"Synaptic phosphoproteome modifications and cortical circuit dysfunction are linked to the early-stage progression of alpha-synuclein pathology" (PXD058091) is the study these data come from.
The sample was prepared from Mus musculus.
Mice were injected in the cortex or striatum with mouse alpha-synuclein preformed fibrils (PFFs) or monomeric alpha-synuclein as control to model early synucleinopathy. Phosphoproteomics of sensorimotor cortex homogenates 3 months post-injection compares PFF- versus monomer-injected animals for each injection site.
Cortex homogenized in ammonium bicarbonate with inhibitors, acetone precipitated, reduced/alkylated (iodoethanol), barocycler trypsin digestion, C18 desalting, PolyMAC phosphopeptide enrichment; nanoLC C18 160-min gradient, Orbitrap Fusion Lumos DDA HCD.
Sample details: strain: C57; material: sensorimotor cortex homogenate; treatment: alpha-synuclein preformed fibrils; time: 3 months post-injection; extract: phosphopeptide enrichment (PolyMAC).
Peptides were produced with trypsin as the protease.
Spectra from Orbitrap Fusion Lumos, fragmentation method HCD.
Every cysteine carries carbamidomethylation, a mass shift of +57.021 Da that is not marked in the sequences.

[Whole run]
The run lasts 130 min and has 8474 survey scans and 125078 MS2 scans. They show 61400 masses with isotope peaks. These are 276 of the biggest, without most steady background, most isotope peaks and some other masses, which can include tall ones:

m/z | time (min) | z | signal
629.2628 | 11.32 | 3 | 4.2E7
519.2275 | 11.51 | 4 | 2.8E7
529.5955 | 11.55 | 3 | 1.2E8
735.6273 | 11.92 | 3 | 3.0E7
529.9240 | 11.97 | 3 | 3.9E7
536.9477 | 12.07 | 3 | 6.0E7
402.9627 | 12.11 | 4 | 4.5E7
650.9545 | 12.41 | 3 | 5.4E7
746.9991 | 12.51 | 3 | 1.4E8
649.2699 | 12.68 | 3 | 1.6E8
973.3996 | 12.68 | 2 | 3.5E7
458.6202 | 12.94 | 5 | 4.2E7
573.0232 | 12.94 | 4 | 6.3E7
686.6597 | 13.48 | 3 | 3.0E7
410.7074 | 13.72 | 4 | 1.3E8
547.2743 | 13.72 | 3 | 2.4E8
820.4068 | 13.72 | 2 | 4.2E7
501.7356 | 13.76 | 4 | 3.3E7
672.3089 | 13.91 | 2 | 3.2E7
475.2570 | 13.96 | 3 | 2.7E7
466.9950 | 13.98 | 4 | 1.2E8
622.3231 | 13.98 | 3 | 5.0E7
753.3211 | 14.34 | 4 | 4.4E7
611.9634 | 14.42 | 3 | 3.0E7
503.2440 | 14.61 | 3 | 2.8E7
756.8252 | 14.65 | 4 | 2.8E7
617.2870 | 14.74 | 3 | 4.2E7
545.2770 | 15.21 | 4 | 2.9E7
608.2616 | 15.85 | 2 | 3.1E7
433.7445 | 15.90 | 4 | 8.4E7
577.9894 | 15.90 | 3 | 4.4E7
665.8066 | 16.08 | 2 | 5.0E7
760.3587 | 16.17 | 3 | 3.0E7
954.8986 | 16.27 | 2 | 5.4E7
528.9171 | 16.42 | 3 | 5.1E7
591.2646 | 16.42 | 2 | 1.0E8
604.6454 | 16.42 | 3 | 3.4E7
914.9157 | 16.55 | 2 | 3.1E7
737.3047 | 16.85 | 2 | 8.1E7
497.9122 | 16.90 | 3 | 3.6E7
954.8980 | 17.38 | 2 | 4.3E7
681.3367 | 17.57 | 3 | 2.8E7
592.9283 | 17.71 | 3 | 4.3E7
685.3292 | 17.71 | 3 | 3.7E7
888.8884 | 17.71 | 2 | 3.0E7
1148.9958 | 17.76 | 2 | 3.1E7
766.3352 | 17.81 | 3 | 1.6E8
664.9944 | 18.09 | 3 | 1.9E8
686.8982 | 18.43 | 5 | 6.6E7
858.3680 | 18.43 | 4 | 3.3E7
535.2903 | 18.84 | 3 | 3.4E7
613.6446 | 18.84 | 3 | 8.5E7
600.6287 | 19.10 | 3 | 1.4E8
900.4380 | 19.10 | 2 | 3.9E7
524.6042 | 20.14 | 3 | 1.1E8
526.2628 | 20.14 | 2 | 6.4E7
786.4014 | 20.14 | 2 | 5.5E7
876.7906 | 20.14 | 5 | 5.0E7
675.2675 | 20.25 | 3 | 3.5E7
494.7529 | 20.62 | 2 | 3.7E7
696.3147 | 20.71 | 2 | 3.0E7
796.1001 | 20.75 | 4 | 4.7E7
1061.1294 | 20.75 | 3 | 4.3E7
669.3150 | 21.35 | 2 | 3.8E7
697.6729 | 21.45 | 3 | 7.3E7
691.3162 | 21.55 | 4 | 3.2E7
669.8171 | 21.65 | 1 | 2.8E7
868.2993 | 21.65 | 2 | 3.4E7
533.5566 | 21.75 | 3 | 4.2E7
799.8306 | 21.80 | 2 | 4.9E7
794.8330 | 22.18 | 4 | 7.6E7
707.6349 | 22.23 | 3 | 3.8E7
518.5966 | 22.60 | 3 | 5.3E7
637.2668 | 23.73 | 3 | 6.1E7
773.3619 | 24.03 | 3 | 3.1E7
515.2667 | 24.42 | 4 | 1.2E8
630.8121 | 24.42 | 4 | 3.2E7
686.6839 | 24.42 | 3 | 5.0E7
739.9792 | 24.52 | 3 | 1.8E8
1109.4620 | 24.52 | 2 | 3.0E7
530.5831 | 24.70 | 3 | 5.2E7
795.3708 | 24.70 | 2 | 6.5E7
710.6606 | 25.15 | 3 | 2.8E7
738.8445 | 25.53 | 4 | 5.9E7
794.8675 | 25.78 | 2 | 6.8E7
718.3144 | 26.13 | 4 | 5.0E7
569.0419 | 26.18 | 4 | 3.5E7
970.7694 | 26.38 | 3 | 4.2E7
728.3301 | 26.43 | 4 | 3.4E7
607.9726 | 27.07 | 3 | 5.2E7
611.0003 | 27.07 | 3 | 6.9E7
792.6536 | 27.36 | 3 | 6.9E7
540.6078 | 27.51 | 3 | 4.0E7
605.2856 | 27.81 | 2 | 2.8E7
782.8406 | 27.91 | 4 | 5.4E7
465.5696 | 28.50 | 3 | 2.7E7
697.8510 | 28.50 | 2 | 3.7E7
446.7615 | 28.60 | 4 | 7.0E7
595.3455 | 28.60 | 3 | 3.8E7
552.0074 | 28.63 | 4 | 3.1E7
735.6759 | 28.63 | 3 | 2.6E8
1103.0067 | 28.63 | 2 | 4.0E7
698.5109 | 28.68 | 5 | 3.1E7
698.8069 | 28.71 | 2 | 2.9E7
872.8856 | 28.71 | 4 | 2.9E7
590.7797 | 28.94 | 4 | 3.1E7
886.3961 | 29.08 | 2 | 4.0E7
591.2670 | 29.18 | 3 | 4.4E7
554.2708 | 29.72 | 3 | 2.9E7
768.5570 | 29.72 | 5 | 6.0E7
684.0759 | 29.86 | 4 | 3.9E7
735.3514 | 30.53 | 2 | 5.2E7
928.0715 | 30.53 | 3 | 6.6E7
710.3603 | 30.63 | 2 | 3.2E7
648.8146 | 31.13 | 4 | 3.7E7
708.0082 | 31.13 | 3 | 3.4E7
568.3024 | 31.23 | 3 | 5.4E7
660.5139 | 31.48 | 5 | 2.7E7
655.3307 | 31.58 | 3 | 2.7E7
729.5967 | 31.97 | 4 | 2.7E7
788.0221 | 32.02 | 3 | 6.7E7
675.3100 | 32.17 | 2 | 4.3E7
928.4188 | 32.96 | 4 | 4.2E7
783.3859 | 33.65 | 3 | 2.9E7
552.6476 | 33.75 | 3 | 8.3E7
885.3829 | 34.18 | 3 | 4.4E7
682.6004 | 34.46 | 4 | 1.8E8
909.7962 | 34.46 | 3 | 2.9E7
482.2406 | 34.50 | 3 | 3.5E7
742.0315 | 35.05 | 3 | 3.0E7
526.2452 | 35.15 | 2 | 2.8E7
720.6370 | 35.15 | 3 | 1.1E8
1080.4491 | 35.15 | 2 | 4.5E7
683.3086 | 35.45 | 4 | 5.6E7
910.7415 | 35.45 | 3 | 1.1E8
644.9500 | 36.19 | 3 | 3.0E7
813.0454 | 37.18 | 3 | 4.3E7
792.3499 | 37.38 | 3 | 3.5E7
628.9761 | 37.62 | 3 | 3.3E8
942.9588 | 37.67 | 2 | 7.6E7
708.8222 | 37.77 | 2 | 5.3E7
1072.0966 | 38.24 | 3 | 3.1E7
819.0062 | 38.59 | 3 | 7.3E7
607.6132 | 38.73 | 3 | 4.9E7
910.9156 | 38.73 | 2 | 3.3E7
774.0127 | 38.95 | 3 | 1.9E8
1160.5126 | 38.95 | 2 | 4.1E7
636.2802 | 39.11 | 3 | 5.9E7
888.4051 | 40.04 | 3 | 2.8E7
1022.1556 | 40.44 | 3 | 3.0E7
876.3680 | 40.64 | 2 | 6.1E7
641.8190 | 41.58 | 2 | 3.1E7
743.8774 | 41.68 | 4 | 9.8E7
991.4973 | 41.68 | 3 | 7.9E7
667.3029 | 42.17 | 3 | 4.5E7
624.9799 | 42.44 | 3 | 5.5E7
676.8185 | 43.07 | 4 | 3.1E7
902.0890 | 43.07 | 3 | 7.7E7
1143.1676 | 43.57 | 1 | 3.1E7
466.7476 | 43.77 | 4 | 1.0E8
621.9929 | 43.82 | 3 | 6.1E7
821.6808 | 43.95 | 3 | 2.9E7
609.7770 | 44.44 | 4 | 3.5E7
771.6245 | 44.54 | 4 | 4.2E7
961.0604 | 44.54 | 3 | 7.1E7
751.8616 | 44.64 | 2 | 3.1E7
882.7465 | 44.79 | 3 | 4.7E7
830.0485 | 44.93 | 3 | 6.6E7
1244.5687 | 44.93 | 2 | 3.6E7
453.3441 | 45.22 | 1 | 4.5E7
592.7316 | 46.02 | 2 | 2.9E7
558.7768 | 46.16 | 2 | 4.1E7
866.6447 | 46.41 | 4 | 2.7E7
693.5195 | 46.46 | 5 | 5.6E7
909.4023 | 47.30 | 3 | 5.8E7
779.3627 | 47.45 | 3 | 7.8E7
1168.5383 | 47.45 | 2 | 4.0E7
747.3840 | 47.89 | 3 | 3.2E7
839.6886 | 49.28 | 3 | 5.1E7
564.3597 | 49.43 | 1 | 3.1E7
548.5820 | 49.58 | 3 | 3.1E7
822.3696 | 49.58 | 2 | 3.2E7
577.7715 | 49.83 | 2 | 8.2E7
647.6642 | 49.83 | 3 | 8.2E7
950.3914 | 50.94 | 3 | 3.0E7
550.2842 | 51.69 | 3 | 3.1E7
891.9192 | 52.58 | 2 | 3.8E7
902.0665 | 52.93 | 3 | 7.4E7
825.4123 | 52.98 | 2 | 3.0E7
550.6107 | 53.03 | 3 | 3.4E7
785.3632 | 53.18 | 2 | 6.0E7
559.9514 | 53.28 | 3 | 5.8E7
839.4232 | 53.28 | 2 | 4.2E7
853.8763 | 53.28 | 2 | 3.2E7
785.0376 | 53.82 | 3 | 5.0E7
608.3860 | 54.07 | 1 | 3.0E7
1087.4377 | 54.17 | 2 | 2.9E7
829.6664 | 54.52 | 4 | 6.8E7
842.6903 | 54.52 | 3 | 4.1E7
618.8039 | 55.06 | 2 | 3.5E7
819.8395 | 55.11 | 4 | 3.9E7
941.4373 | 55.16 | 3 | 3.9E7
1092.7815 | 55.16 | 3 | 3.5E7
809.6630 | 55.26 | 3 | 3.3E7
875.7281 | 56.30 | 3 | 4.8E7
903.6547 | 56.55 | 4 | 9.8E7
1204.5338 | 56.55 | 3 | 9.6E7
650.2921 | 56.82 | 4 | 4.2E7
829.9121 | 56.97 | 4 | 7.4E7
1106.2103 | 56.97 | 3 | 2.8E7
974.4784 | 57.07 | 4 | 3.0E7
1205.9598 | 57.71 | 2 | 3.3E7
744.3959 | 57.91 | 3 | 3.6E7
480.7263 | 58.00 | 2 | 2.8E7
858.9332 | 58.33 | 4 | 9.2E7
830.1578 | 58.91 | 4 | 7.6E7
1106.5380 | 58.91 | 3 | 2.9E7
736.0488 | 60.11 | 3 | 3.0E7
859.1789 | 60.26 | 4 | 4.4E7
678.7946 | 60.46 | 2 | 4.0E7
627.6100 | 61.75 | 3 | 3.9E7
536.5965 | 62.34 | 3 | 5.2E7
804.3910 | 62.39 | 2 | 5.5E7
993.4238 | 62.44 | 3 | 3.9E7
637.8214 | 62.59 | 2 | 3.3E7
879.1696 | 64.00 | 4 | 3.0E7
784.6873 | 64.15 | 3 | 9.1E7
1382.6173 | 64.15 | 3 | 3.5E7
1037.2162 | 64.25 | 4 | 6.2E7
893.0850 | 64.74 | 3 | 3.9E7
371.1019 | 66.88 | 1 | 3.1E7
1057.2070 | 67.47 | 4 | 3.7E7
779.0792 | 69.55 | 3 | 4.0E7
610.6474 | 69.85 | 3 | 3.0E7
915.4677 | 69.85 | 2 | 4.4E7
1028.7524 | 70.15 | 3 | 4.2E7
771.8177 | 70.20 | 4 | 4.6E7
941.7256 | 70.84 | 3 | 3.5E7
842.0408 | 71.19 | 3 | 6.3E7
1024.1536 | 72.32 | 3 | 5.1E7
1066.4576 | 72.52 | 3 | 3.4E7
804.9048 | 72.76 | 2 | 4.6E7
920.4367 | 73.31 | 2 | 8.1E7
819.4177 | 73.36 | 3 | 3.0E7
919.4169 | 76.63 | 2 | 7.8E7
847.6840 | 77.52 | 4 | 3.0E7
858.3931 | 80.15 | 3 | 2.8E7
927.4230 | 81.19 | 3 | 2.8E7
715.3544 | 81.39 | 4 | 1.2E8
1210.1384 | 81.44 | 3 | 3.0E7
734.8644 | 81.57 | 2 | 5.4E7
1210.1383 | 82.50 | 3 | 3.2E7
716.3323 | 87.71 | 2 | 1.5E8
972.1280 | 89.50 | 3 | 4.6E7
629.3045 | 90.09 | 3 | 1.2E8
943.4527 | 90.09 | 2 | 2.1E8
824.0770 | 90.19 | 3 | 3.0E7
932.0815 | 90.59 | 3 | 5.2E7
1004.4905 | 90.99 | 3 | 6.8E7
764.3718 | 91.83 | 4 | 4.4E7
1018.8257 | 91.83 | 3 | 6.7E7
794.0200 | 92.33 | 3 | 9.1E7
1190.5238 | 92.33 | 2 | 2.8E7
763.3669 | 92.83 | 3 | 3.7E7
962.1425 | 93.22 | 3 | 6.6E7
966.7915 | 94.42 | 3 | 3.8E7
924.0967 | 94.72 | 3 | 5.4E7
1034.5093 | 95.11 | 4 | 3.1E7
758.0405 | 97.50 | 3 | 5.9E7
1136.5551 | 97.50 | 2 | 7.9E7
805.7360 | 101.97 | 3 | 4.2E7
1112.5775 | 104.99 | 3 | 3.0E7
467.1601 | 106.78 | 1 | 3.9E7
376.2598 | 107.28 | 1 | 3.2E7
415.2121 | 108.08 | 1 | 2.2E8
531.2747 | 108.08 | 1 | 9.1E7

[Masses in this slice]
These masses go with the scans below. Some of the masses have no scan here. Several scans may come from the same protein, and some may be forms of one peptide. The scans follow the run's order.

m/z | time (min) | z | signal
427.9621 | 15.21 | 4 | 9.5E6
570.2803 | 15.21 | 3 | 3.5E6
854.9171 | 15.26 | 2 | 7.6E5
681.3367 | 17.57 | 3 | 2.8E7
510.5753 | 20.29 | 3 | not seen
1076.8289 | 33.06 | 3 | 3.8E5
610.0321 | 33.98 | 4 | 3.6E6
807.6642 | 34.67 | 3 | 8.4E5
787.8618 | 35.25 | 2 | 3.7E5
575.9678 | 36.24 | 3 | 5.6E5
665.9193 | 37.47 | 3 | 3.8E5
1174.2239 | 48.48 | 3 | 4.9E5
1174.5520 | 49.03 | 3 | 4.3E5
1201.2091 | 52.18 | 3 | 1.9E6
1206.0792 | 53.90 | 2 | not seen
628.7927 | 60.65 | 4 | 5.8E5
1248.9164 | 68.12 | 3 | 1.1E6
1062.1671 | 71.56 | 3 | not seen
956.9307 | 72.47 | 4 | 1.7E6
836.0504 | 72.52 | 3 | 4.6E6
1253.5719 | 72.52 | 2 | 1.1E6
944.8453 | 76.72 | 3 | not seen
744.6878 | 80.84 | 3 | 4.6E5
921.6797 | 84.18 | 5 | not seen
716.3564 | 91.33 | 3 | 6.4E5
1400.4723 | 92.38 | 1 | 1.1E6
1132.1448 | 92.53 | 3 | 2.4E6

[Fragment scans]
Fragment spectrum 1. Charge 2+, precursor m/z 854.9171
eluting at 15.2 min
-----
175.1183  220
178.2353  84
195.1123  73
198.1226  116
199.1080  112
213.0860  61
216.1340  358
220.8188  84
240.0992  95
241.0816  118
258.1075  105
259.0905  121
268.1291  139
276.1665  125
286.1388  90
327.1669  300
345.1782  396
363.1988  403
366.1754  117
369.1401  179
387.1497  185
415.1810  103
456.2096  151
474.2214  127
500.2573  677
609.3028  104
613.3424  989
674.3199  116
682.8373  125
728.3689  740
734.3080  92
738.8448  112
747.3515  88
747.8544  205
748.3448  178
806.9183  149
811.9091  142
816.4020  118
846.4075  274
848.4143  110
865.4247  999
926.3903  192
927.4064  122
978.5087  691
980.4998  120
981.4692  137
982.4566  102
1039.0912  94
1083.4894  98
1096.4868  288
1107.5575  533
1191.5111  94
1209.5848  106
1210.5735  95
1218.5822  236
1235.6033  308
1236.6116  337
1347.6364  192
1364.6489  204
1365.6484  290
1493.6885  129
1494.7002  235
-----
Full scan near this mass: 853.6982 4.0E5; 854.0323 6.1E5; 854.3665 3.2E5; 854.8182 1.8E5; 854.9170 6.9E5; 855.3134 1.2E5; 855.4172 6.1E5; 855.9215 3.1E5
Candidate: SKEEQELHDIHSTR (confident)
Protein: Neuronal membrane glycoprotein M6-a (Gpm6a, P35802)
Peak assignments: 175.1183 = y1 | 276.1665 = y2 | 363.1988 = y3 | 500.2573 = y4 | 613.3424 = y5 | 728.3689 = y6 | 865.4247 = y7 | 978.5087 = y8 | 1107.5575 = y9 | 1235.6033 = y10 | 1364.6489 = y11 | 682.8373 = y11++ | 1493.6885 = y12 | 747.3515 = y12++ | 216.1340 = b2 | 345.1782 = b3 | 474.2214 = b4 | 981.4692 = b8 | 1096.4868 = b9 | 1209.5848 = b10 | 848.4143 = y7-NH3 | 1218.5822 = y10-NH3 | 609.3028 = y10-H2O++ | 1347.6364 = y11-NH3 | 674.3199 = y11-NH3++ | 738.8448 = y12-NH3++ | 198.1226 = b2-H2O | 199.1080 = b2-NH3 | 327.1669 = b3-H2O | 456.2096 = b4-H2O | 846.4075 = precursor-NH3++ | 240.0992 = EQ-H2O internal | 241.0816 = EE-H2O internal | 258.1075 = EQ internal | 259.0905 = EE internal | 366.1754 = LHD internal | 369.1401 = EEQ-H2O internal | 387.1497 = EEQ internal | 1236.6116 = y10 isotope | 1365.6484 = y11 isotope

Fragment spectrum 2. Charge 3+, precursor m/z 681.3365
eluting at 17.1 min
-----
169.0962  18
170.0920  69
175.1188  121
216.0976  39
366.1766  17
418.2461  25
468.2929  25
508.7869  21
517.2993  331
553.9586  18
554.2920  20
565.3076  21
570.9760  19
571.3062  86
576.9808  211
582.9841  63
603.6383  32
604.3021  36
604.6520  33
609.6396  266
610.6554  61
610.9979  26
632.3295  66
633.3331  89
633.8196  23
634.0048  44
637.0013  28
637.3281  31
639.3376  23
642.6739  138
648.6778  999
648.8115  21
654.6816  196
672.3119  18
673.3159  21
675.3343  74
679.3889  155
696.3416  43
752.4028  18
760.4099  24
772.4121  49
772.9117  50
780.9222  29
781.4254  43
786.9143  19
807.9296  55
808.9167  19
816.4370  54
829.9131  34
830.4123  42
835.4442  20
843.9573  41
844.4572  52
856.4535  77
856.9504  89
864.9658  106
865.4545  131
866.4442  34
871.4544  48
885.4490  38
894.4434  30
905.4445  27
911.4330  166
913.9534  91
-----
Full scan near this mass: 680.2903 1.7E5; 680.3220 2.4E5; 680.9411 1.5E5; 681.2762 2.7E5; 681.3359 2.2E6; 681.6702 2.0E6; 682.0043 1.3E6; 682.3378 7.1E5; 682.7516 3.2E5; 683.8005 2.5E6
Candidate: GGTPAGSTRGS(+79.97)PTRPNPPVR (leaning) / GGTPAGS(+79.97)TRGSPTRPNPPVR (doubtful)
Localization is not certain.
Protein: Dihydropyrimidinase-related protein 3 (Dpysl3, Q62188)
Peak assignments, taking the likeliest candidate: 175.1188 = y1 | 468.2929 = y4 | 679.3889 = y6 | 418.2461 = y7++ | 517.2993 = y9++ | 829.9131 = y15++ | 913.9534 = y17++ | 609.6396 = y17+++ | 216.0976 = b3 | 565.3076 = y5-NH3 | 508.7869 = y9-NH3++ | 752.4028 = y14-H3PO4++ | 780.9222 = y15-H3PO4++ | 816.4370 = y16-H3PO4++ | 864.9658 = y17-H3PO4++ | 905.4445 = y17-NH3++ | 366.1766 = b5-H2O | 911.4330 = b11-H3PO4 | 885.4490 = b19-H3PO4++ | 648.6778 = precursor-H3PO4+++ | 675.3343 = precursor-H2O+++ | 169.0962 = PA internal | 781.4254 = y15-H3PO4++ isotope | 830.4123 = y15++ isotope

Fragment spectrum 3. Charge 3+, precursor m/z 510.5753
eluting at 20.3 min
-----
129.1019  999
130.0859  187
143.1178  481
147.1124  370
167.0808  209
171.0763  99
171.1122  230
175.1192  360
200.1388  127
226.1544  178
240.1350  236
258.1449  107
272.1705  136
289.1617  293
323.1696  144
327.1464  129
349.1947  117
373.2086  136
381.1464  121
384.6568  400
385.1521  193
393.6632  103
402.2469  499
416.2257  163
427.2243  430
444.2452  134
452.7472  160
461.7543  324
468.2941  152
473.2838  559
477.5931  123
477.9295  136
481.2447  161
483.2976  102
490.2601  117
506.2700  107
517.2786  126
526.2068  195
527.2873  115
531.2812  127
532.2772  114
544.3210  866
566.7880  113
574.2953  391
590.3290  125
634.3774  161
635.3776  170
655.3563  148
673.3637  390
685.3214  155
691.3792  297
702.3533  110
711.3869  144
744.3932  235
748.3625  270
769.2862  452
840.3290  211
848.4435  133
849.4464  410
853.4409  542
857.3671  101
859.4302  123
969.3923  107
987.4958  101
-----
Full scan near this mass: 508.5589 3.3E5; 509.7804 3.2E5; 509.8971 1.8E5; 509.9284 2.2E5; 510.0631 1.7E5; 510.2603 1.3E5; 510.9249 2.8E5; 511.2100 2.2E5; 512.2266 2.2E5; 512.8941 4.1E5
Candidate: QNYHQDAEAAINR (confident)
Protein: Ferritin heavy chain (Fth1, P09528)
Peak assignments: 175.1192 = y1 | 289.1617 = y2 | 402.2469 = y3 | 473.2838 = y4 | 544.3210 = y5 | 673.3637 = y6 | 744.3932 = y7 | 859.4302 = y8 | 987.4958 = y9 | 393.6632 = b6++ | 655.3563 = y6-H2O | 526.2068 = b4-NH3 | 327.1464 = b5-H2O++ | 769.2862 = b6-NH3 | 384.6568 = b6-H2O++ | 385.1521 = b6-NH3++ | 840.3290 = b7-NH3

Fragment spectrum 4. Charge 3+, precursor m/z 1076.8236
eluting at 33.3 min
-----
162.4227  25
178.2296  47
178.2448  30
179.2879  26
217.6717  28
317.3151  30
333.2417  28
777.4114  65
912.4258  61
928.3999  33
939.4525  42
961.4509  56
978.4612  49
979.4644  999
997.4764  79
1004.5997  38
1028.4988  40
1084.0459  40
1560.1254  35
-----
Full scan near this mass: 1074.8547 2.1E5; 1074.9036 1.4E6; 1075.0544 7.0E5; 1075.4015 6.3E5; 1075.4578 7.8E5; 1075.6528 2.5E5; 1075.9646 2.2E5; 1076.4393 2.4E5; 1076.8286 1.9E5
Candidate: unassigned

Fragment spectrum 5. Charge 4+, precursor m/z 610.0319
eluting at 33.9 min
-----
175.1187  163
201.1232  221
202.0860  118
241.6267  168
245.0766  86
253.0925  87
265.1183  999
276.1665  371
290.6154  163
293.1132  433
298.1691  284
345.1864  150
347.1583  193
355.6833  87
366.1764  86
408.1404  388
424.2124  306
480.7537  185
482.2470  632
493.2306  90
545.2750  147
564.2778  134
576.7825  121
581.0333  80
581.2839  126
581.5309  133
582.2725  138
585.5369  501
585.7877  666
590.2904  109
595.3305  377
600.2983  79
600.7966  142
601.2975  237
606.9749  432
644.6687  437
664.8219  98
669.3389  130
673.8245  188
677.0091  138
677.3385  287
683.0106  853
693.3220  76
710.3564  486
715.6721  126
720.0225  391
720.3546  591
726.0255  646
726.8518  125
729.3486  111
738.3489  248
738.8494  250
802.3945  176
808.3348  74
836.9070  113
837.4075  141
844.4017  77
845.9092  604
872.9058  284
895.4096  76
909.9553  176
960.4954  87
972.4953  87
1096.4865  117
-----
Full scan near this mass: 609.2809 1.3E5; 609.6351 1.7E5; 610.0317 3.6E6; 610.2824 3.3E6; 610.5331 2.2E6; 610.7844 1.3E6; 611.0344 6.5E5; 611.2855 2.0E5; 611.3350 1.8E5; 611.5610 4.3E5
Candidate: YEDIKSKEEQELHDIHS(+79.97)TR (fairly confident)
Protein: Neuronal membrane glycoprotein M6-a (Gpm6a, P35802)
Peak assignments: 175.1187 = y1 | 276.1665 = y2 | 290.6154 = y4++ | 347.1583 = y5++ | 808.3348 = y6 | 715.6721 = y17+++ | 293.1132 = b2 | 408.1404 = b3 | 872.9058 = b14++ | 582.2725 = b14+++ | 345.1864 = y3-H3PO4 | 482.2470 = y4-H3PO4 | 241.6267 = y4-H3PO4++ | 595.3305 = y5-H3PO4 | 298.1691 = y5-H3PO4++ | 710.3564 = y6-H3PO4 | 355.6833 = y6-H3PO4++ | 960.4954 = y8-H3PO4 | 480.7537 = y8-H3PO4++ | 545.2750 = y9-H3PO4++ | 673.8245 = y11-H3PO4++ | 802.3945 = y13-H3PO4++ | 845.9092 = y14-H3PO4++ | 909.9553 = y15-H3PO4++ | 424.2124 = b7-NH3++ | 738.3489 = b12-NH3++ | 265.1183 = a2 | 585.5369 = precursor-H3PO4++++ | 245.0766 = ED internal | 253.0925 = HD internal | 366.1764 = LHD internal | 585.7877 = precursor-H3PO4++++ isotope | 738.8494 = b12-NH3++ isotope

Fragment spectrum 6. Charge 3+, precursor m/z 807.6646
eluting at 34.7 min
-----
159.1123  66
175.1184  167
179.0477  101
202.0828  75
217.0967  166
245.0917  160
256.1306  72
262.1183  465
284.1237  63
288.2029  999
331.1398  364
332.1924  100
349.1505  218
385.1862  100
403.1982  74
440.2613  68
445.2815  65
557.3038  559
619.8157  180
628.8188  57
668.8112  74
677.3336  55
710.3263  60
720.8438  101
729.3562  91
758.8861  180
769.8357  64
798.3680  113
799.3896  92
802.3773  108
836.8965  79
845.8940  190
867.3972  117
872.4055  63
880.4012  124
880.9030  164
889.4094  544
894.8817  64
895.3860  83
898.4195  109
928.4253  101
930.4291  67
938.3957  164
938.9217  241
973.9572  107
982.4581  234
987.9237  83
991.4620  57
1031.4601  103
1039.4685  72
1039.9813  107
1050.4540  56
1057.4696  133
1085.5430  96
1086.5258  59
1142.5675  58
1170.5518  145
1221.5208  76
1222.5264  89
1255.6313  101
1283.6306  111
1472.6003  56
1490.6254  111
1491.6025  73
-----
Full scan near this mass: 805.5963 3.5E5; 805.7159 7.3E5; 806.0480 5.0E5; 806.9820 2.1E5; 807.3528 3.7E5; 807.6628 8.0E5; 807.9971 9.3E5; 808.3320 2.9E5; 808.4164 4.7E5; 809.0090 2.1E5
Candidate: FNSVSSYS(+79.97)DSRKSS(+79.97)GDGPDLR (tentative) / FNSVSSYSDSRKS(+79.97)S(+79.97)GDGPDLR (doubtful) / FNSVSSYS(+79.97)DSRKS(+79.97)SGDGPDLR (doubtful) / FNSVSSYS(+79.97)DS(+79.97)RKSSGDGPDLR (doubtful)
Localization is not certain.
Protein: Nitric oxide synthase 1 (Nos1, Q9Z0J4), if the peptide is right
Peak assignments, taking the likeliest candidate: 175.1184 = y1 | 288.2029 = y2 | 557.3038 = y5 | 729.3562 = y7 | 262.1183 = b2 | 349.1505 = b3 | 798.3680 = y8-H3PO4 | 628.8188 = y12-H3PO4++ | 769.8357 = y14-H3PO4++ | 894.8817 = y16-H3PO4++ | 938.3957 = y17-H3PO4++ | 987.9237 = y18-H3PO4++ | 245.0917 = b2-NH3 | 331.1398 = b3-H2O | 202.0828 = NS internal | 895.3860 = y16-H3PO4++ isotope

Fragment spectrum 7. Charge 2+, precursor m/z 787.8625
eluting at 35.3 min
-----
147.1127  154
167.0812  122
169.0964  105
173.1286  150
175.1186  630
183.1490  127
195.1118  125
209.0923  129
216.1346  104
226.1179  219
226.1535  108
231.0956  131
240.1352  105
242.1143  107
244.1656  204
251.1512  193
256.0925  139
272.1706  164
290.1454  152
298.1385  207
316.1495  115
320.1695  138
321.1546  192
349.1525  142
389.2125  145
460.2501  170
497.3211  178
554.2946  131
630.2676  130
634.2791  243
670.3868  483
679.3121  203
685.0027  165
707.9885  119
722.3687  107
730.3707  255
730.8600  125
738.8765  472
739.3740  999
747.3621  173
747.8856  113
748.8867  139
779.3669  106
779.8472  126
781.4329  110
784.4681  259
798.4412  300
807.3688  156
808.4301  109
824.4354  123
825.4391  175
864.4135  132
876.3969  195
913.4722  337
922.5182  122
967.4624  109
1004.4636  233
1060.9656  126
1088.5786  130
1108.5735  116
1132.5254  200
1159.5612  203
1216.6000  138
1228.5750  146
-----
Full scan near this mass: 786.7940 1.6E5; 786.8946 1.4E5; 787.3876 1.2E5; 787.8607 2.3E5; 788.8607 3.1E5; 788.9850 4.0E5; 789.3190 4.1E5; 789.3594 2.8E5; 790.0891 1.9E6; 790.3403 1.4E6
Candidate: (-17.03)-QPSAS(+79.97)KDQPLAVDR (tentative) / (-17.03)-QPS(+79.97)ASKDQPLAVDR (tentative)
Localization is not certain.
Protein: Nitric oxide synthase 1 (Nos1, Q9Z0J4)
Peak assignments, taking the likeliest candidate: 175.1186 = y1 | 290.1454 = y2 | 389.2125 = y3 | 460.2501 = y4 | 670.3868 = y6 | 798.4412 = y7 | 913.4722 = y8 | 209.0923 = b2 | 349.1525 = b4-H2O | 807.3688 = b8-H3PO4 | 738.8765 = precursor-H3PO4++

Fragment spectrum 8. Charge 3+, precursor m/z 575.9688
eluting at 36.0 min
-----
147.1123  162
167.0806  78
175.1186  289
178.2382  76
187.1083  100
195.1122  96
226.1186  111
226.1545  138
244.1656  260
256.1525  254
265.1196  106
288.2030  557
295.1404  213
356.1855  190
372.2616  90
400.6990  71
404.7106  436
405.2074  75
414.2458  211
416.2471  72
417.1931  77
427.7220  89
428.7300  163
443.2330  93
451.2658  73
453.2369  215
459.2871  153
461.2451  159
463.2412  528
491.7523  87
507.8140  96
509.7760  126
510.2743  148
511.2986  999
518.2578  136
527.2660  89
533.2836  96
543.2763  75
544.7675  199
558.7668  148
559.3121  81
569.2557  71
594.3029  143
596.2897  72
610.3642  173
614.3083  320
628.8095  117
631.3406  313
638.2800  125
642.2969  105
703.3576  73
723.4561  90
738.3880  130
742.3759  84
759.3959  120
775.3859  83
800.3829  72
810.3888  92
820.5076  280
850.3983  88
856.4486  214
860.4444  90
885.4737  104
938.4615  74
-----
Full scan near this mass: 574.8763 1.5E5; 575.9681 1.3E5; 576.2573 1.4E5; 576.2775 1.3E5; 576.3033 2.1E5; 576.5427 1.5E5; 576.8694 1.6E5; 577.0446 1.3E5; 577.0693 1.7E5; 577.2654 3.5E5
Candidate: MRKDT(+79.97)PPPLVPPAAR (confident)
Protein: Methylosome protein WDR77 (Wdr77, Q99J09)
Peak assignments: 175.1186 = y1 | 414.2458 = y4 | 511.2986 = y5 | 256.1525 = y5++ | 610.3642 = y6 | 723.4561 = y7 | 820.5076 = y8 | 459.2871 = y9++ | 507.8140 = y10++ | 416.2471 = b3 | 558.7668 = b9++ | 614.3083 = b5-H3PO4 | 356.1855 = b6-H3PO4++ | 404.7106 = b7-H3PO4++ | 453.2369 = b8-H3PO4++ | 509.7760 = b9-H3PO4++ | 559.3121 = b10-H3PO4++ | 510.2743 = b9-H3PO4++ isotope

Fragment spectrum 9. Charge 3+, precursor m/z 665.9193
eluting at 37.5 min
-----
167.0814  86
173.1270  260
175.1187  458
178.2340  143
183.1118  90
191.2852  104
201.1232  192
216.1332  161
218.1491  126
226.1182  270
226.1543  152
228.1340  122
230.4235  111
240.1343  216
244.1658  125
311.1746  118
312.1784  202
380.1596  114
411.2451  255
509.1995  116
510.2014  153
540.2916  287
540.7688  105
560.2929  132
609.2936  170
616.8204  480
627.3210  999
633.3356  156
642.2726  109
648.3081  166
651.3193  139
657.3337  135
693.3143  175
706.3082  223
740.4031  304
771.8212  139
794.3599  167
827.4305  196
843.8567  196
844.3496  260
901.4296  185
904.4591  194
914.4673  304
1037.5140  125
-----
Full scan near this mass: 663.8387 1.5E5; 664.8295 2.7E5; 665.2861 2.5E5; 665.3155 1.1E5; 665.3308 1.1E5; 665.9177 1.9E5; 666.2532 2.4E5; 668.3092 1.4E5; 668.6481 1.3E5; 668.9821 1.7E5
Candidate: IGS(+79.97)MS(+79.97)DESDSSLSEVHR (tentative) / IGS(+79.97)MSDES(+79.97)DSSLSEVHR (tentative) / IGSMS(+79.97)DES(+79.97)DSSLSEVHR (doubtful)
Localization is not certain.
Protein: a variant or close relative of Kinesin-like protein KIF21A (Kif21a, Q9QXL2)
Peak assignments, taking the likeliest candidate: 175.1187 = y1 | 312.1784 = y2 | 411.2451 = y3 | 540.2916 = y4 | 627.3210 = y5 | 740.4031 = y6 | 827.4305 = y7 | 914.4673 = y8 | 240.1343 = b3-H3PO4

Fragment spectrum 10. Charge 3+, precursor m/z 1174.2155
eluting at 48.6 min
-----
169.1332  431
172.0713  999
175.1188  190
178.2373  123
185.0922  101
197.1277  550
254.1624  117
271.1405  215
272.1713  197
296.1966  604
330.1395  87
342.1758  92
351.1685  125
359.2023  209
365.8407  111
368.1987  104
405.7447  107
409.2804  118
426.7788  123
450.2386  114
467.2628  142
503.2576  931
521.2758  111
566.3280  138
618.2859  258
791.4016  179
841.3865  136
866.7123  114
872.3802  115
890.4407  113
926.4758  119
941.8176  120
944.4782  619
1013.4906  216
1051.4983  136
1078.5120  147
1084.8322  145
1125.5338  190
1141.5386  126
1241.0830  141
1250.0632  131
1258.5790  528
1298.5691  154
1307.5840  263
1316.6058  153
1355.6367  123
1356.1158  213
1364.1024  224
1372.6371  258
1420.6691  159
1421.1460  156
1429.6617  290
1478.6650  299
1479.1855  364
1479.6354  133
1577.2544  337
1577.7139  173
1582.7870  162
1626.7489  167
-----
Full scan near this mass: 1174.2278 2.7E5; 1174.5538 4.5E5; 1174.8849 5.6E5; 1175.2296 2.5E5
Candidate: GNVPVVLNNPYSENEQSPASGKQS(+79.97)PTKN(+0.98)GSPSR (fairly confident)
Protein: Nitric oxide synthase 1 (Nos1, Q9Z0J4)
Peak assignments: 175.1188 = y1 | 359.2023 = y3 | 503.2576 = y5 | 618.2859 = y6 | 944.4782 = y9 | 1307.5840 = y24++ | 1577.2544 = y29++ | 172.0713 = b2 | 271.1405 = b3 | 368.1987 = b4 | 467.2628 = b5 | 566.3280 = b6 | 1626.7489 = b15 | 1141.5386 = b22++ | 342.1758 = y3-NH3 | 926.4758 = y9-H2O | 1013.4906 = y10-H3PO4 | 791.4016 = y16-H3PO4++ | 1250.0632 = y23-H2O++ | 1258.5790 = y24-H3PO4++ | 1298.5691 = y24-H2O++ | 1372.6371 = y26-H3PO4++ | 351.1685 = b4-NH3 | 450.2386 = b5-NH3 | 169.1332 = VP-CO internal | 185.0922 = SP internal | 197.1277 = VP internal | 296.1966 = VPV internal | 409.2804 = PVVL internal

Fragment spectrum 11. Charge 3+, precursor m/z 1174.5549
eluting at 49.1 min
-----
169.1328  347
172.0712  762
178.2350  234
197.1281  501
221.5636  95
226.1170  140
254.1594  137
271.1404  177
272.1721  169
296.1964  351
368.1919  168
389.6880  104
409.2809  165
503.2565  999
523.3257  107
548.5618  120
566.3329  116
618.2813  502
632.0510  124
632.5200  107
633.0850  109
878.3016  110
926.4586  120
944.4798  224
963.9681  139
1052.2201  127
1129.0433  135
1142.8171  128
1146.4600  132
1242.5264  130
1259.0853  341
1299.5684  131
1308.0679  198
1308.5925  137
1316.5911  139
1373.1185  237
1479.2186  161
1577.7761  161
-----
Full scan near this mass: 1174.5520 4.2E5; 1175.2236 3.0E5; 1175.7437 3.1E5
Candidate: GNVPVVLNNPY(+79.97)SENEQSPASGKQSPTKN(+0.98)GSPSR isolated at M+1 (tentative)
Protein: Nitric oxide synthase 1 (Nos1, Q9Z0J4), if the peptide is right
Peak assignments: 503.2565 = y5 | 618.2813 = y6 | 944.4798 = y9 | 172.0712 = b2 | 271.1404 = b3 | 368.1919 = b4 | 566.3329 = b6 | 926.4586 = y9-H2O | 963.9681 = y19-NH3++ | 1316.5911 = b12-H2O | 169.1328 = VP-CO internal | 197.1281 = VP internal | 296.1964 = VPV internal | 409.2809 = PVVL internal | 523.3257 = PVVLN internal

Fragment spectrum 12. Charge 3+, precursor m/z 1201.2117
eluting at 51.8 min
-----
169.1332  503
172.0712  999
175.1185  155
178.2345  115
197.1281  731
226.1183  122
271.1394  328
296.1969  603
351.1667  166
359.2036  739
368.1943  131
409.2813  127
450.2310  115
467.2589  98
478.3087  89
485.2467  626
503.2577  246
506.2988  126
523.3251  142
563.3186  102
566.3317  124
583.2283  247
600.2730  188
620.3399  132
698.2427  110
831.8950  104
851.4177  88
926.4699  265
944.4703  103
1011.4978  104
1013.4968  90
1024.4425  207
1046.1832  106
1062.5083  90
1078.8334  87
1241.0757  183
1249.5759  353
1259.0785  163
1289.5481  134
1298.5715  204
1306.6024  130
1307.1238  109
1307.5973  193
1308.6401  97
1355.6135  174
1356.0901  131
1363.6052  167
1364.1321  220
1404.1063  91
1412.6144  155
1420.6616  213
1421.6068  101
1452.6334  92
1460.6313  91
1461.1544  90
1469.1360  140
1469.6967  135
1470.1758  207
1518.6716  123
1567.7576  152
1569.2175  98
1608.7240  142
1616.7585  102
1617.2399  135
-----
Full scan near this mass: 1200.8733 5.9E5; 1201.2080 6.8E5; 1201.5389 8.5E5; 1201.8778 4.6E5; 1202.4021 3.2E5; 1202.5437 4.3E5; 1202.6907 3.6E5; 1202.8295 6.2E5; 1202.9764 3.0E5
Candidate: GNVPVVLNNPYSENEQSPAS(+79.97)GKQSPTKN(+0.98)GS(+79.97)PSR isolated at M+1 (fairly confident)
Protein: Nitric oxide synthase 1 (Nos1, Q9Z0J4)
Peak assignments: 175.1185 = y1 | 359.2036 = y3 | 583.2283 = y5 | 698.2427 = y6 | 1024.4425 = y9 | 172.0712 = b2 | 271.1394 = b3 | 368.1943 = b4 | 467.2589 = b5 | 566.3317 = b6 | 485.2467 = y5-H3PO4 | 600.2730 = y6-H3PO4 | 926.4699 = y9-H3PO4 | 1013.4968 = y10-H3PO4 | 1298.5715 = y24-H3PO4++ | 1412.6144 = y26-H3PO4++ | 1469.1360 = y27-H3PO4++ | 1518.6716 = y28-H3PO4++ | 1616.7585 = y30-H3PO4++ | 351.1667 = b4-NH3 | 450.2310 = b5-NH3 | 169.1332 = VP-CO internal | 197.1281 = VP internal | 296.1969 = VPV internal | 409.2813 = PVVL internal | 523.3251 = PVVLN internal

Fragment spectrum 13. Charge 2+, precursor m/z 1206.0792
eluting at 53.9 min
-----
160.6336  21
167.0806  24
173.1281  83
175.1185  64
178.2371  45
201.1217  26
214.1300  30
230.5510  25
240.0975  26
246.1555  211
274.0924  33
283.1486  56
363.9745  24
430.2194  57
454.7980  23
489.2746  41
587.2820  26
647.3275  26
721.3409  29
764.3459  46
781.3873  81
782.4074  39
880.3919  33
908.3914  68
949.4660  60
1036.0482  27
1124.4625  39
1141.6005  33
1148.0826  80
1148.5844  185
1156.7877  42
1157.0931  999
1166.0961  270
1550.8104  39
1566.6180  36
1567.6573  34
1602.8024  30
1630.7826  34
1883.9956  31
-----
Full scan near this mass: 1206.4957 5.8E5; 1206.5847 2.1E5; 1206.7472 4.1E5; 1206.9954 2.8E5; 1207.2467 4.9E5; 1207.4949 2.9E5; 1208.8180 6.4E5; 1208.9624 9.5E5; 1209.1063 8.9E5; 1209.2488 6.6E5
Candidate: RGS(+79.97)FPLAASGPAQAAPAPPPEDAR (fairly confident)
Protein: Polyisoprenoid diphosphate/phosphate phosphohydrolase PLPP6 (Plpp6, Q9D4F2)
Peak assignments: 175.1185 = y1 | 246.1555 = y2 | 587.2820 = y5 | 781.3873 = y7 | 949.4660 = y9 | 1602.8024 = y17 | 1883.9956 = y20 | 214.1300 = b2 | 880.3919 = b8 | 1630.7826 = b17 | 764.3459 = y7-NH3 | 283.1486 = b3-H3PO4 | 430.2194 = b4-H3PO4 | 647.3275 = b14-H3PO4++ | 1157.0931 = precursor-H3PO4++

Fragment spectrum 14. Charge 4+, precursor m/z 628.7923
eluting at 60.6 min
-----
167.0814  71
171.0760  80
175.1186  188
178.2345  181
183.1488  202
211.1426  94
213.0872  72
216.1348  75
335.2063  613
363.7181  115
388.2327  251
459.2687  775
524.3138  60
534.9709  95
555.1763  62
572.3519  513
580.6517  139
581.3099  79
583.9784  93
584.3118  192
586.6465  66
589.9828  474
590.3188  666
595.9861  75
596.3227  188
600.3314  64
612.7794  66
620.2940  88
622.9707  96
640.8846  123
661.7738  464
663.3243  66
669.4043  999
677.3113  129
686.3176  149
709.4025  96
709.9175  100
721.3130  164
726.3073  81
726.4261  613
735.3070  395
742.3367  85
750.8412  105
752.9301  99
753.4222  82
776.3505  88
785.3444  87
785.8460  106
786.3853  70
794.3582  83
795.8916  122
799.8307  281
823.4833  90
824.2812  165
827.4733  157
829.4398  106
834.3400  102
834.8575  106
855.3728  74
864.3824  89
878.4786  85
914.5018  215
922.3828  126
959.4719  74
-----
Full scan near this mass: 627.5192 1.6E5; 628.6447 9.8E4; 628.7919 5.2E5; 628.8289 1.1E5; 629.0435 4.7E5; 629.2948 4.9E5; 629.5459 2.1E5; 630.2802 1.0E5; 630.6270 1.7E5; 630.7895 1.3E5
Candidate: KSS(+79.97)GDGPDLRDNFESTGPLANVR (leaning) / KS(+79.97)SGDGPDLRDNFESTGPLANVR (doubtful)
Localization is not certain.
Protein: Nitric oxide synthase 1 (Nos1, Q9Z0J4)
Peak assignments, taking the likeliest candidate: 175.1186 = y1 | 388.2327 = y3 | 459.2687 = y4 | 572.3519 = y5 | 669.4043 = y6 | 335.2063 = y6++ | 726.4261 = y7 | 363.7181 = y7++ | 827.4733 = y8 | 914.5018 = y9 | 216.1348 = b2 | 555.1763 = b5 | 824.2812 = b8 | 661.7738 = b12++ | 735.3070 = b13++ | 799.8307 = b14++ | 922.3828 = b17++ | 709.4025 = y7-NH3 | 726.3073 = b8-H3PO4 | 612.7794 = b12-H3PO4++ | 686.3176 = b13-H3PO4++ | 750.8412 = b14-H3PO4++ | 794.3582 = b15-H3PO4++ | 834.3400 = b15-H2O++ | 183.1488 = PL-CO internal | 211.1426 = PL internal | 213.0872 = PD internal

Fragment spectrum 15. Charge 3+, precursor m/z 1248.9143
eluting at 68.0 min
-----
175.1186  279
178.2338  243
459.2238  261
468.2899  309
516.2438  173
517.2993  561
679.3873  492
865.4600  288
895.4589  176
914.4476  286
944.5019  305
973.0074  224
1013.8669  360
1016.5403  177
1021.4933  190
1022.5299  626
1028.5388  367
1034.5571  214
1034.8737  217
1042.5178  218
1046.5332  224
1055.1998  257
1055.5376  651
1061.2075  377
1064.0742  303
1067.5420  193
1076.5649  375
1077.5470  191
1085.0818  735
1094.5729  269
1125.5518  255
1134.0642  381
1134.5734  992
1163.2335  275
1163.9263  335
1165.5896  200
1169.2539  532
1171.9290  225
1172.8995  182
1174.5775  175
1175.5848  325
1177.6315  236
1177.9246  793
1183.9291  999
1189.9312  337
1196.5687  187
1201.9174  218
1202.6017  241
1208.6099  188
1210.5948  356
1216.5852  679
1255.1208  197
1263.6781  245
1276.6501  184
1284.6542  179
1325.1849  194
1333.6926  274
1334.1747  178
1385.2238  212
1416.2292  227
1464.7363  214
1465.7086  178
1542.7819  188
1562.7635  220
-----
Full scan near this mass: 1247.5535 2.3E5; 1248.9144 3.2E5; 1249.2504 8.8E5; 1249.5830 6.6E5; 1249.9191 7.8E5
Candidate: GMYDGPVFDLTTT(+79.97)PKGGTPAGSTRGS(+79.97)PTRPNPPVR (tentative) / GMYDGPVFDLTTT(+79.97)PKGGT(+79.97)PAGSTRGSPTRPNPPVR (doubtful) / GMYDGPVFDLTTT(+79.97)PKGGTPAGS(+79.97)TRGSPTRPNPPVR (doubtful) / GMYDGPVFDLTTT(+79.97)PKGGTPAGST(+79.97)RGSPTRPNPPVR (doubtful)
Localization is not certain.
Protein: Dihydropyrimidinase-related protein 3 (Dpysl3, Q62188), if the peptide is right
Peak assignments, taking the likeliest candidate: 175.1186 = y1 | 468.2899 = y4 | 679.3873 = y6 | 517.2993 = y9++ | 1021.4933 = y20++ | 1134.0642 = y22++ | 1562.7635 = y29++ | 1085.0818 = y22-H3PO4++ | 1125.5518 = y22-NH3++ | 1175.5848 = y23-H3PO4++ | 1276.6501 = y25-H3PO4++ | 1134.5734 = y22++ isotope

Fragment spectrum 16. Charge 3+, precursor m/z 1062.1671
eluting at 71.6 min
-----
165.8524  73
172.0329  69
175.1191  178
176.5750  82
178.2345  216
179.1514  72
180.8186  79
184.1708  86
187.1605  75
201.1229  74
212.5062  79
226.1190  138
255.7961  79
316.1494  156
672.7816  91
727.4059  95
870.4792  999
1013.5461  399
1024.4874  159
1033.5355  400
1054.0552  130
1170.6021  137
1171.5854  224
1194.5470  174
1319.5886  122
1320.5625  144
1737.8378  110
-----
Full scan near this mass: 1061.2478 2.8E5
Candidate: ISDLGNKTS(+79.97)PMSHSFANFHYPGVQNLSR (doubtful) / ISDLGNKTSPMSHS(+79.97)FANFHYPGVQNLSR (doubtful) / ISDLGNKTSPMS(+79.97)HSFANFHYPGVQNLSR (doubtful) / ISDLGNKT(+79.97)SPMSHSFANFHYPGVQNLSR (doubtful)
Localization is not certain.
Protein: WD repeat-containing protein 47 (Wdr47, Q8CGF6), if the peptide is right
Peak assignments, taking the likeliest candidate: 175.1191 = y1 | 870.4792 = y8 | 1033.5355 = y9 | 1170.6021 = y10 | 201.1229 = b2 | 316.1494 = b3

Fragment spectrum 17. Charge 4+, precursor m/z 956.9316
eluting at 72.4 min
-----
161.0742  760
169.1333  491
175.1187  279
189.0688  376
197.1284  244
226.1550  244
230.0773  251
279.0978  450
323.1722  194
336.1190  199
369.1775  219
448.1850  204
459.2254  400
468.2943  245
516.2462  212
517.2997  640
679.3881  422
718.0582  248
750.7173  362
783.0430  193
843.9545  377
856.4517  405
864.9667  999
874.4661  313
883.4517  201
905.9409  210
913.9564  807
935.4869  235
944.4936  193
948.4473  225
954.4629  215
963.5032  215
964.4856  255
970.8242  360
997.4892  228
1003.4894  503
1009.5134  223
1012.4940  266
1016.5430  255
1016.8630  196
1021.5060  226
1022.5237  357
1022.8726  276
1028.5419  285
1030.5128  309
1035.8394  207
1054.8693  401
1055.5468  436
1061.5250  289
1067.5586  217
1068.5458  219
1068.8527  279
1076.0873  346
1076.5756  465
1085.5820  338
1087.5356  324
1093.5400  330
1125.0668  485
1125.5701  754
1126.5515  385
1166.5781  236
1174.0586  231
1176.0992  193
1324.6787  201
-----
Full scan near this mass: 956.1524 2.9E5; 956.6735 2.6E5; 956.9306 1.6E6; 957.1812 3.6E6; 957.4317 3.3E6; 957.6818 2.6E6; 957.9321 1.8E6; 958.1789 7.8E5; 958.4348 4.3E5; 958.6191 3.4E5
Candidate: GMYDGPVFDLTTT(+79.97)PKGGT(+79.97)PAGSTRGS(+79.97)PTRPNPPVR (doubtful) / GMYDGPVFDLT(+79.97)TTPKGGT(+79.97)PAGSTRGS(+79.97)PTRPNPPVR (doubtful) / GMYDGPVFDLTTT(+79.97)PKGGT(+79.97)PAGS(+79.97)TRGSPTRPNPPVR (doubtful) / GMYDGPVFDLTT(+79.97)TPKGGT(+79.97)PAGSTRGS(+79.97)PTRPNPPVR (doubtful)
Localization is not certain.
Protein: Dihydropyrimidinase-related protein 3 (Dpysl3, Q62188), if the peptide is right
Peak assignments, taking the likeliest candidate: 175.1187 = y1 | 468.2943 = y4 | 679.3881 = y6 | 517.2997 = y9++ | 913.9564 = y17++ | 1174.0586 = y22++ | 783.0430 = y22+++ | 948.4473 = y26+++ | 189.0688 = b2 | 864.9667 = y17-H3PO4++ | 1012.4940 = y20-H3PO4++ | 1125.0668 = y22-H3PO4++ | 161.0742 = a2 | 336.1190 = YDG internal | 369.1775 = DGPV internal | 459.2254 = PVFD internal | 1125.5701 = y22-H3PO4++ isotope

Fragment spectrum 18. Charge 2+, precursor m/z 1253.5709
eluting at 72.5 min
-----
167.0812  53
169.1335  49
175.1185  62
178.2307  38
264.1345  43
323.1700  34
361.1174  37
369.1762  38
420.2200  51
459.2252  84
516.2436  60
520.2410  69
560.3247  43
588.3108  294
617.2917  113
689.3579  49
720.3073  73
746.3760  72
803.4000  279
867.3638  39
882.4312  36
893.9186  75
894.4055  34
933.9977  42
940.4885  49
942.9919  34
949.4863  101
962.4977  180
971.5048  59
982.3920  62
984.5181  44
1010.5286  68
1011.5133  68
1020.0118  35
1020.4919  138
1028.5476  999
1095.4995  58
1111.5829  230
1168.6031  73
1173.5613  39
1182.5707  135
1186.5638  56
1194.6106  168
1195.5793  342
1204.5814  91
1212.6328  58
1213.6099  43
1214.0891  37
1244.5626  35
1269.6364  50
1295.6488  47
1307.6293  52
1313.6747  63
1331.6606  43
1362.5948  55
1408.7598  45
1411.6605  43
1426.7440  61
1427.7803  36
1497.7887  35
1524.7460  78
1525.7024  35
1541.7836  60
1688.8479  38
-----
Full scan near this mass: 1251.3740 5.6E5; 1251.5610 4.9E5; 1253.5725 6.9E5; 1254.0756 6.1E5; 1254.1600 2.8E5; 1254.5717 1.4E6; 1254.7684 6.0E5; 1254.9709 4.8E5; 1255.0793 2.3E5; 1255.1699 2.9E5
Candidate: GMYDGPVFDLTTT(+79.97)PKGGTPAGSTR (confident)
Protein: Dihydropyrimidinase-related protein 3 (Dpysl3, Q62188)
Peak assignments: 175.1185 = y1 | 420.2200 = y4 | 588.3108 = y6 | 689.3579 = y7 | 746.3760 = y8 | 803.4000 = y9 | 1028.5476 = y11 | 1411.6605 = y14 | 1524.7460 = y15 | 893.9186 = y17++ | 1020.4919 = y20++ | 720.3073 = b7 | 867.3638 = b8 | 982.3920 = b9 | 1095.4995 = b10 | 1010.5286 = y11-H2O | 1011.5133 = y11-NH3 | 1111.5829 = y12-H3PO4 | 1212.6328 = y13-H3PO4 | 1313.6747 = y14-H3PO4 | 1426.7440 = y15-H3PO4 | 1541.7836 = y16-H3PO4 | 1688.8479 = y17-H3PO4 | 942.9919 = y19-H3PO4++ | 971.5048 = y20-H3PO4++ | 1204.5814 = precursor-H3PO4++ | 1244.5626 = precursor-H2O++ | 369.1762 = DGPV internal | 459.2252 = PVFD internal

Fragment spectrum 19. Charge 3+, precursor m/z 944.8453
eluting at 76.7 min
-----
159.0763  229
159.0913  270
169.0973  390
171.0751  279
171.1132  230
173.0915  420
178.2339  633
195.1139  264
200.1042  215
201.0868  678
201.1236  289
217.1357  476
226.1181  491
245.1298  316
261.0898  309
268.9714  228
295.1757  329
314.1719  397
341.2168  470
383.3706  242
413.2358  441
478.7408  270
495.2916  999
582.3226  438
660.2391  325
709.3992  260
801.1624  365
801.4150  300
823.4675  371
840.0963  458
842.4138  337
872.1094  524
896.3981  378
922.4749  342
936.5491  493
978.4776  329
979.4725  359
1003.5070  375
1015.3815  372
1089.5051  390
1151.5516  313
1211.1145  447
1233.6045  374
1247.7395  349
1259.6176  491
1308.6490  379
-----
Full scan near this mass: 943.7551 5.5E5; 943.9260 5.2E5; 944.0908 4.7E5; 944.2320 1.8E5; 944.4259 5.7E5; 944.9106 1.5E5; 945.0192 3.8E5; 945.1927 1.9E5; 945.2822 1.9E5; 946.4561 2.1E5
Candidate: not identified

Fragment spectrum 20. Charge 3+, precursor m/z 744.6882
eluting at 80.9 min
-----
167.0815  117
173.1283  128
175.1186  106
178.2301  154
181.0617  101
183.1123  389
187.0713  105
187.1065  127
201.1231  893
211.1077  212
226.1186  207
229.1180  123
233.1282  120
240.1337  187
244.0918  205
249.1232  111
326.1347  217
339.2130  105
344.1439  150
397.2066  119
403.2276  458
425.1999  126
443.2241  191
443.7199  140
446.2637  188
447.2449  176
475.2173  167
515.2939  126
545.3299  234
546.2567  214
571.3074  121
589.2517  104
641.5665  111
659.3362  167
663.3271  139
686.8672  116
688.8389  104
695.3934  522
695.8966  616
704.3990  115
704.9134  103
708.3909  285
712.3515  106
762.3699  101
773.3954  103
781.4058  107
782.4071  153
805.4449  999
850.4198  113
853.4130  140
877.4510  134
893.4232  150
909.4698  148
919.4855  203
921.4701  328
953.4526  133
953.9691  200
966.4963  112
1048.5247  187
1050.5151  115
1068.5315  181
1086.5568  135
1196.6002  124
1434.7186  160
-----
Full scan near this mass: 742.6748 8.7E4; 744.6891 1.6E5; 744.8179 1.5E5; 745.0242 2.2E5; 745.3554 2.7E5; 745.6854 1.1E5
Candidate: EVDVEKVS(+79.97)AFENPYVDAIK (confident)
Protein: Guanine nucleotide-binding protein G(q) subunit alpha (Gnaq, P21279)
Peak assignments: 446.2637 = y4 | 545.3299 = y5 | 708.3909 = y6 | 805.4449 = y7 | 403.2276 = y7++ | 919.4855 = y8 | 1048.5247 = y9 | 229.1180 = b2 | 344.1439 = b3 | 1434.7186 = y13-H3PO4 | 211.1077 = b2-H2O | 326.1347 = b3-H2O | 425.1999 = b4-H2O | 781.4058 = b7-H2O | 1086.5568 = b10-H3PO4 | 201.1231 = a2 | 475.2173 = PYVD internal | 546.2567 = PYVDA internal | 659.3362 = PYVDAI internal

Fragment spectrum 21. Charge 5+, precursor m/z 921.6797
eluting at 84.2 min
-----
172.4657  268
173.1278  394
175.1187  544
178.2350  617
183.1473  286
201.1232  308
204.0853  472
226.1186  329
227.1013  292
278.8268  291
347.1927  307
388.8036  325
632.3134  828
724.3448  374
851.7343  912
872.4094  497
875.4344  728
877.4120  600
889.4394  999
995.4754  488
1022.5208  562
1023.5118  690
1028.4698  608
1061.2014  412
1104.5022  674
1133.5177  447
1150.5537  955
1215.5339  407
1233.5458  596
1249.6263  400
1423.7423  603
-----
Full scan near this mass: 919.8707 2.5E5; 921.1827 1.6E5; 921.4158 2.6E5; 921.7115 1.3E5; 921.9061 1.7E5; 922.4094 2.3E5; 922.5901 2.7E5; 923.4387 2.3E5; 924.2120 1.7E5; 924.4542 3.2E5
Candidate: no peptide assigned

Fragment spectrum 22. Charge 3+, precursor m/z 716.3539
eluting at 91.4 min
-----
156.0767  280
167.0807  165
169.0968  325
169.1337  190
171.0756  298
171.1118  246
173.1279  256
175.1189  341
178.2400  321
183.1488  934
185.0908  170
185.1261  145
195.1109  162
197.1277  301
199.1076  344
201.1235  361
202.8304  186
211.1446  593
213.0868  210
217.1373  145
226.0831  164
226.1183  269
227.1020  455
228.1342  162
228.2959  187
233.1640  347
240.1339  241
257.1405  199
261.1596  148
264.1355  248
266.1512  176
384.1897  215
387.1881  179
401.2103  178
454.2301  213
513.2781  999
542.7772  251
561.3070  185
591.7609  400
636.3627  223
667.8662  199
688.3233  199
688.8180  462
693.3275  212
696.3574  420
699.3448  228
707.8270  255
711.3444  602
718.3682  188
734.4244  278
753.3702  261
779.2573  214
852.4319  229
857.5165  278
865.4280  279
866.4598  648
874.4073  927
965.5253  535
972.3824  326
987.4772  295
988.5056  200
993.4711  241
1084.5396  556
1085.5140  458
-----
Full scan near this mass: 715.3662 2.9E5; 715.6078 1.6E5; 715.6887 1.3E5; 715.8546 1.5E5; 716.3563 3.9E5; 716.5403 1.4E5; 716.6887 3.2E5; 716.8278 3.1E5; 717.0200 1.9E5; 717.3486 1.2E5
Candidate: LPDLQEIGVPLYES(+79.97)PPGSR (confident)
Protein: Protocadherin-8 (Pcdh8, Q7TSK3)
Peak assignments: 175.1189 = y1 | 513.2781 = y5 | 257.1405 = y5++ | 972.3824 = y8 | 591.7609 = y10++ | 211.1446 = b2 | 696.3574 = b6 | 866.4598 = b8 | 965.5253 = b9 | 711.3444 = y7-H3PO4 | 874.4073 = y8-H3PO4 | 987.4772 = y9-H3PO4 | 1084.5396 = y10-H3PO4 | 542.7772 = y10-H3PO4++ | 183.1488 = a2 | 169.1337 = VP-CO internal | 171.1118 = IG internal | 185.0908 = PD-CO internal | 195.1109 = PP internal | 197.1277 = VP internal | 213.0868 = PD internal | 454.2301 = PDLQ internal

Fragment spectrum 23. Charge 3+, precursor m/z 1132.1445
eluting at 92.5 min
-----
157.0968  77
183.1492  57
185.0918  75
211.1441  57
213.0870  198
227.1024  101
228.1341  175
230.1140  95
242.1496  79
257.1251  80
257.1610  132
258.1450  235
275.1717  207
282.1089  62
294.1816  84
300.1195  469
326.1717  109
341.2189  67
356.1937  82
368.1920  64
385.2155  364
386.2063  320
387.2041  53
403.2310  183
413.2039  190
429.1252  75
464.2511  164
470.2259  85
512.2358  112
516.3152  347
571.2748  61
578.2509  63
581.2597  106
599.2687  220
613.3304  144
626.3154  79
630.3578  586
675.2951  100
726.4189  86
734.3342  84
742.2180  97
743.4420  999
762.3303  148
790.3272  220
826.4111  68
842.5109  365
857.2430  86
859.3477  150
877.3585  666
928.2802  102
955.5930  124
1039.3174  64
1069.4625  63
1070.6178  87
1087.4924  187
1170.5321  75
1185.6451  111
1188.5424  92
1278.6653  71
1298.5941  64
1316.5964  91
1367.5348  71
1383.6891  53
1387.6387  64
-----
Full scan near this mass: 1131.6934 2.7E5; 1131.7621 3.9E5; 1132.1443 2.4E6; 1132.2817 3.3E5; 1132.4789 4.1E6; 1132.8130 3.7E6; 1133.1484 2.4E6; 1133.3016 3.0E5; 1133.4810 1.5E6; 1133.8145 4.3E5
Candidate: SPDLGEYDPLTQADS(+79.97)DES(+79.97)EDDLVLNLQQK (confident)
Protein: Protein FAM234B (Fam234b, Q8BYI8)
Peak assignments: 275.1717 = y2 | 403.2310 = y3 | 516.3152 = y4 | 630.3578 = y5 | 743.4420 = y6 | 842.5109 = y7 | 955.5930 = y8 | 1070.6178 = y9 | 1185.6451 = y10 | 185.0918 = b2 | 300.1195 = b3 | 413.2039 = b4 | 470.2259 = b5 | 599.2687 = b6 | 762.3303 = b7 | 877.3585 = b8 | 1087.4924 = b10 | 1188.5424 = b11 | 1316.5964 = b12 | 1387.6387 = b13 | 257.1610 = y2-H2O | 258.1450 = y2-NH3 | 386.2063 = y3-NH3 | 613.3304 = y5-NH3 | 726.4189 = y6-NH3 | 282.1089 = b3-H2O | 581.2597 = b6-H2O | 859.3477 = b8-H2O | 1170.5321 = b11-H2O | 1298.5941 = b12-H2O | 157.0968 = a2 | 571.2748 = a6 | 734.3342 = a7 | 183.1492 = PL-CO internal | 211.1441 = PL internal | 213.0870 = PD internal | 228.1341 = LN internal | 230.1140 = TQ internal | 242.1496 = LQ internal | 257.1251 = QQ internal | 326.1717 = PDL internal | 341.2189 = LNL internal | 356.1937 = NLQ internal | 512.2358 = PDLGE internal | 626.3154 = PLTQAD internal | 675.2951 = PDLGEY internal

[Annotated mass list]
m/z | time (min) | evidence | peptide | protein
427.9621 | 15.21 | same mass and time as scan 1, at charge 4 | SKEEQELHDIHSTR | Gpm6a
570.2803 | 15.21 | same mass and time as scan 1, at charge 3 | SKEEQELHDIHSTR | Gpm6a
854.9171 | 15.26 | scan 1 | SKEEQELHDIHSTR | Gpm6a
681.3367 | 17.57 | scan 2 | GGTPAGSTRGS(+79.97)PTRPNPPVR (site uncertain) | Dpysl3
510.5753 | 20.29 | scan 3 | QNYHQDAEAAINR | Fth1
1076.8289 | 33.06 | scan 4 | unknown | -
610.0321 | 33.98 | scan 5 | YEDIKSKEEQELHDIHS(+79.97)TR | Gpm6a
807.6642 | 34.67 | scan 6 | FNSVSSYS(+79.97)DSRKSS(+79.97)GDGPDLR (only a guess) | Nos1, if the peptide is right
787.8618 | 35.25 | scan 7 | (-17.03)-QPSAS(+79.97)KDQPLAVDR (site uncertain) | Nos1
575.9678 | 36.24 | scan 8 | MRKDT(+79.97)PPPLVPPAAR | Wdr77
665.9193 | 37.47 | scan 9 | IGS(+79.97)MS(+79.97)DESDSSLSEVHR (site uncertain) | a variant or close relative of Kif21a
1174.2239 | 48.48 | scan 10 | GNVPVVLNNPYSENEQSPASGKQS(+79.97)PTKN(+0.98)GSPSR | Nos1
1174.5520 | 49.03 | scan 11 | GNVPVVLNNPY(+79.97)SENEQSPASGKQSPTKN(+0.98)GSPSR isolated at M+1 (uncertain) | Nos1, if the peptide is right
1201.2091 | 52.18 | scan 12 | GNVPVVLNNPYSENEQSPAS(+79.97)GKQSPTKN(+0.98)GS(+79.97)PSR isolated at M+1 | Nos1
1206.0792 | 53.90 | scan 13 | RGS(+79.97)FPLAASGPAQAAPAPPPEDAR | Plpp6
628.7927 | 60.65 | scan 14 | KSS(+79.97)GDGPDLRDNFESTGPLANVR (site uncertain) | Nos1
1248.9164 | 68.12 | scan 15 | GMYDGPVFDLTTT(+79.97)PKGGTPAGSTRGS(+79.97)PTRPNPPVR (only a guess) | Dpysl3, if the peptide is right
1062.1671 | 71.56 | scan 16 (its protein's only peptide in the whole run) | ISDLGNKTS(+79.97)PMSHSFANFHYPGVQNLSR (only a guess) | Wdr47, if the peptide is right (rests on one peptide)
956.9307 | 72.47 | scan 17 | GMYDGPVFDLTTT(+79.97)PKGGT(+79.97)PAGSTRGS(+79.97)PTRPNPPVR (only a guess) | Dpysl3, if the peptide is right
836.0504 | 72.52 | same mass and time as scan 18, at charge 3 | GMYDGPVFDLTTT(+79.97)PKGGTPAGSTR | Dpysl3
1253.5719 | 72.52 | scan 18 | GMYDGPVFDLTTT(+79.97)PKGGTPAGSTR | Dpysl3
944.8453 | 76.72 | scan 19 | unknown | -
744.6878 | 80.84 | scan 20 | EVDVEKVS(+79.97)AFENPYVDAIK | Gnaq
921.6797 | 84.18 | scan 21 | unknown | -
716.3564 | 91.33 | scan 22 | LPDLQEIGVPLYES(+79.97)PPGSR | Pcdh8
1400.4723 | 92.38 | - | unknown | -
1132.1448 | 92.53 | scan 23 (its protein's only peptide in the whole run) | SPDLGEYDPLTQADS(+79.97)DES(+79.97)EDDLVLNLQQK | Fam234b (rests on one peptide)

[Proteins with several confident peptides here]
- Scans 1 and 5: 2 peptides of Neuronal membrane glycoprotein M6-a (Gpm6a, P35802). These scans cover residues 251-269 of its 278 residues.
- Scans 2 and 18: 2 peptides of Dihydropyrimidinase-related protein 3 (Dpysl3, Q62188). These scans cover residues 497-531 of its 570 residues. Scans 15 and 17 may belong here too.
- Scans 7, 10, 12 and 14: 3 peptides of Nitric oxide synthase 1 (Nos1, Q9Z0J4). These scans cover residues 138-151, 264-296 and 856-878 of its 1429 residues. Scans 6 and 11 may belong here too.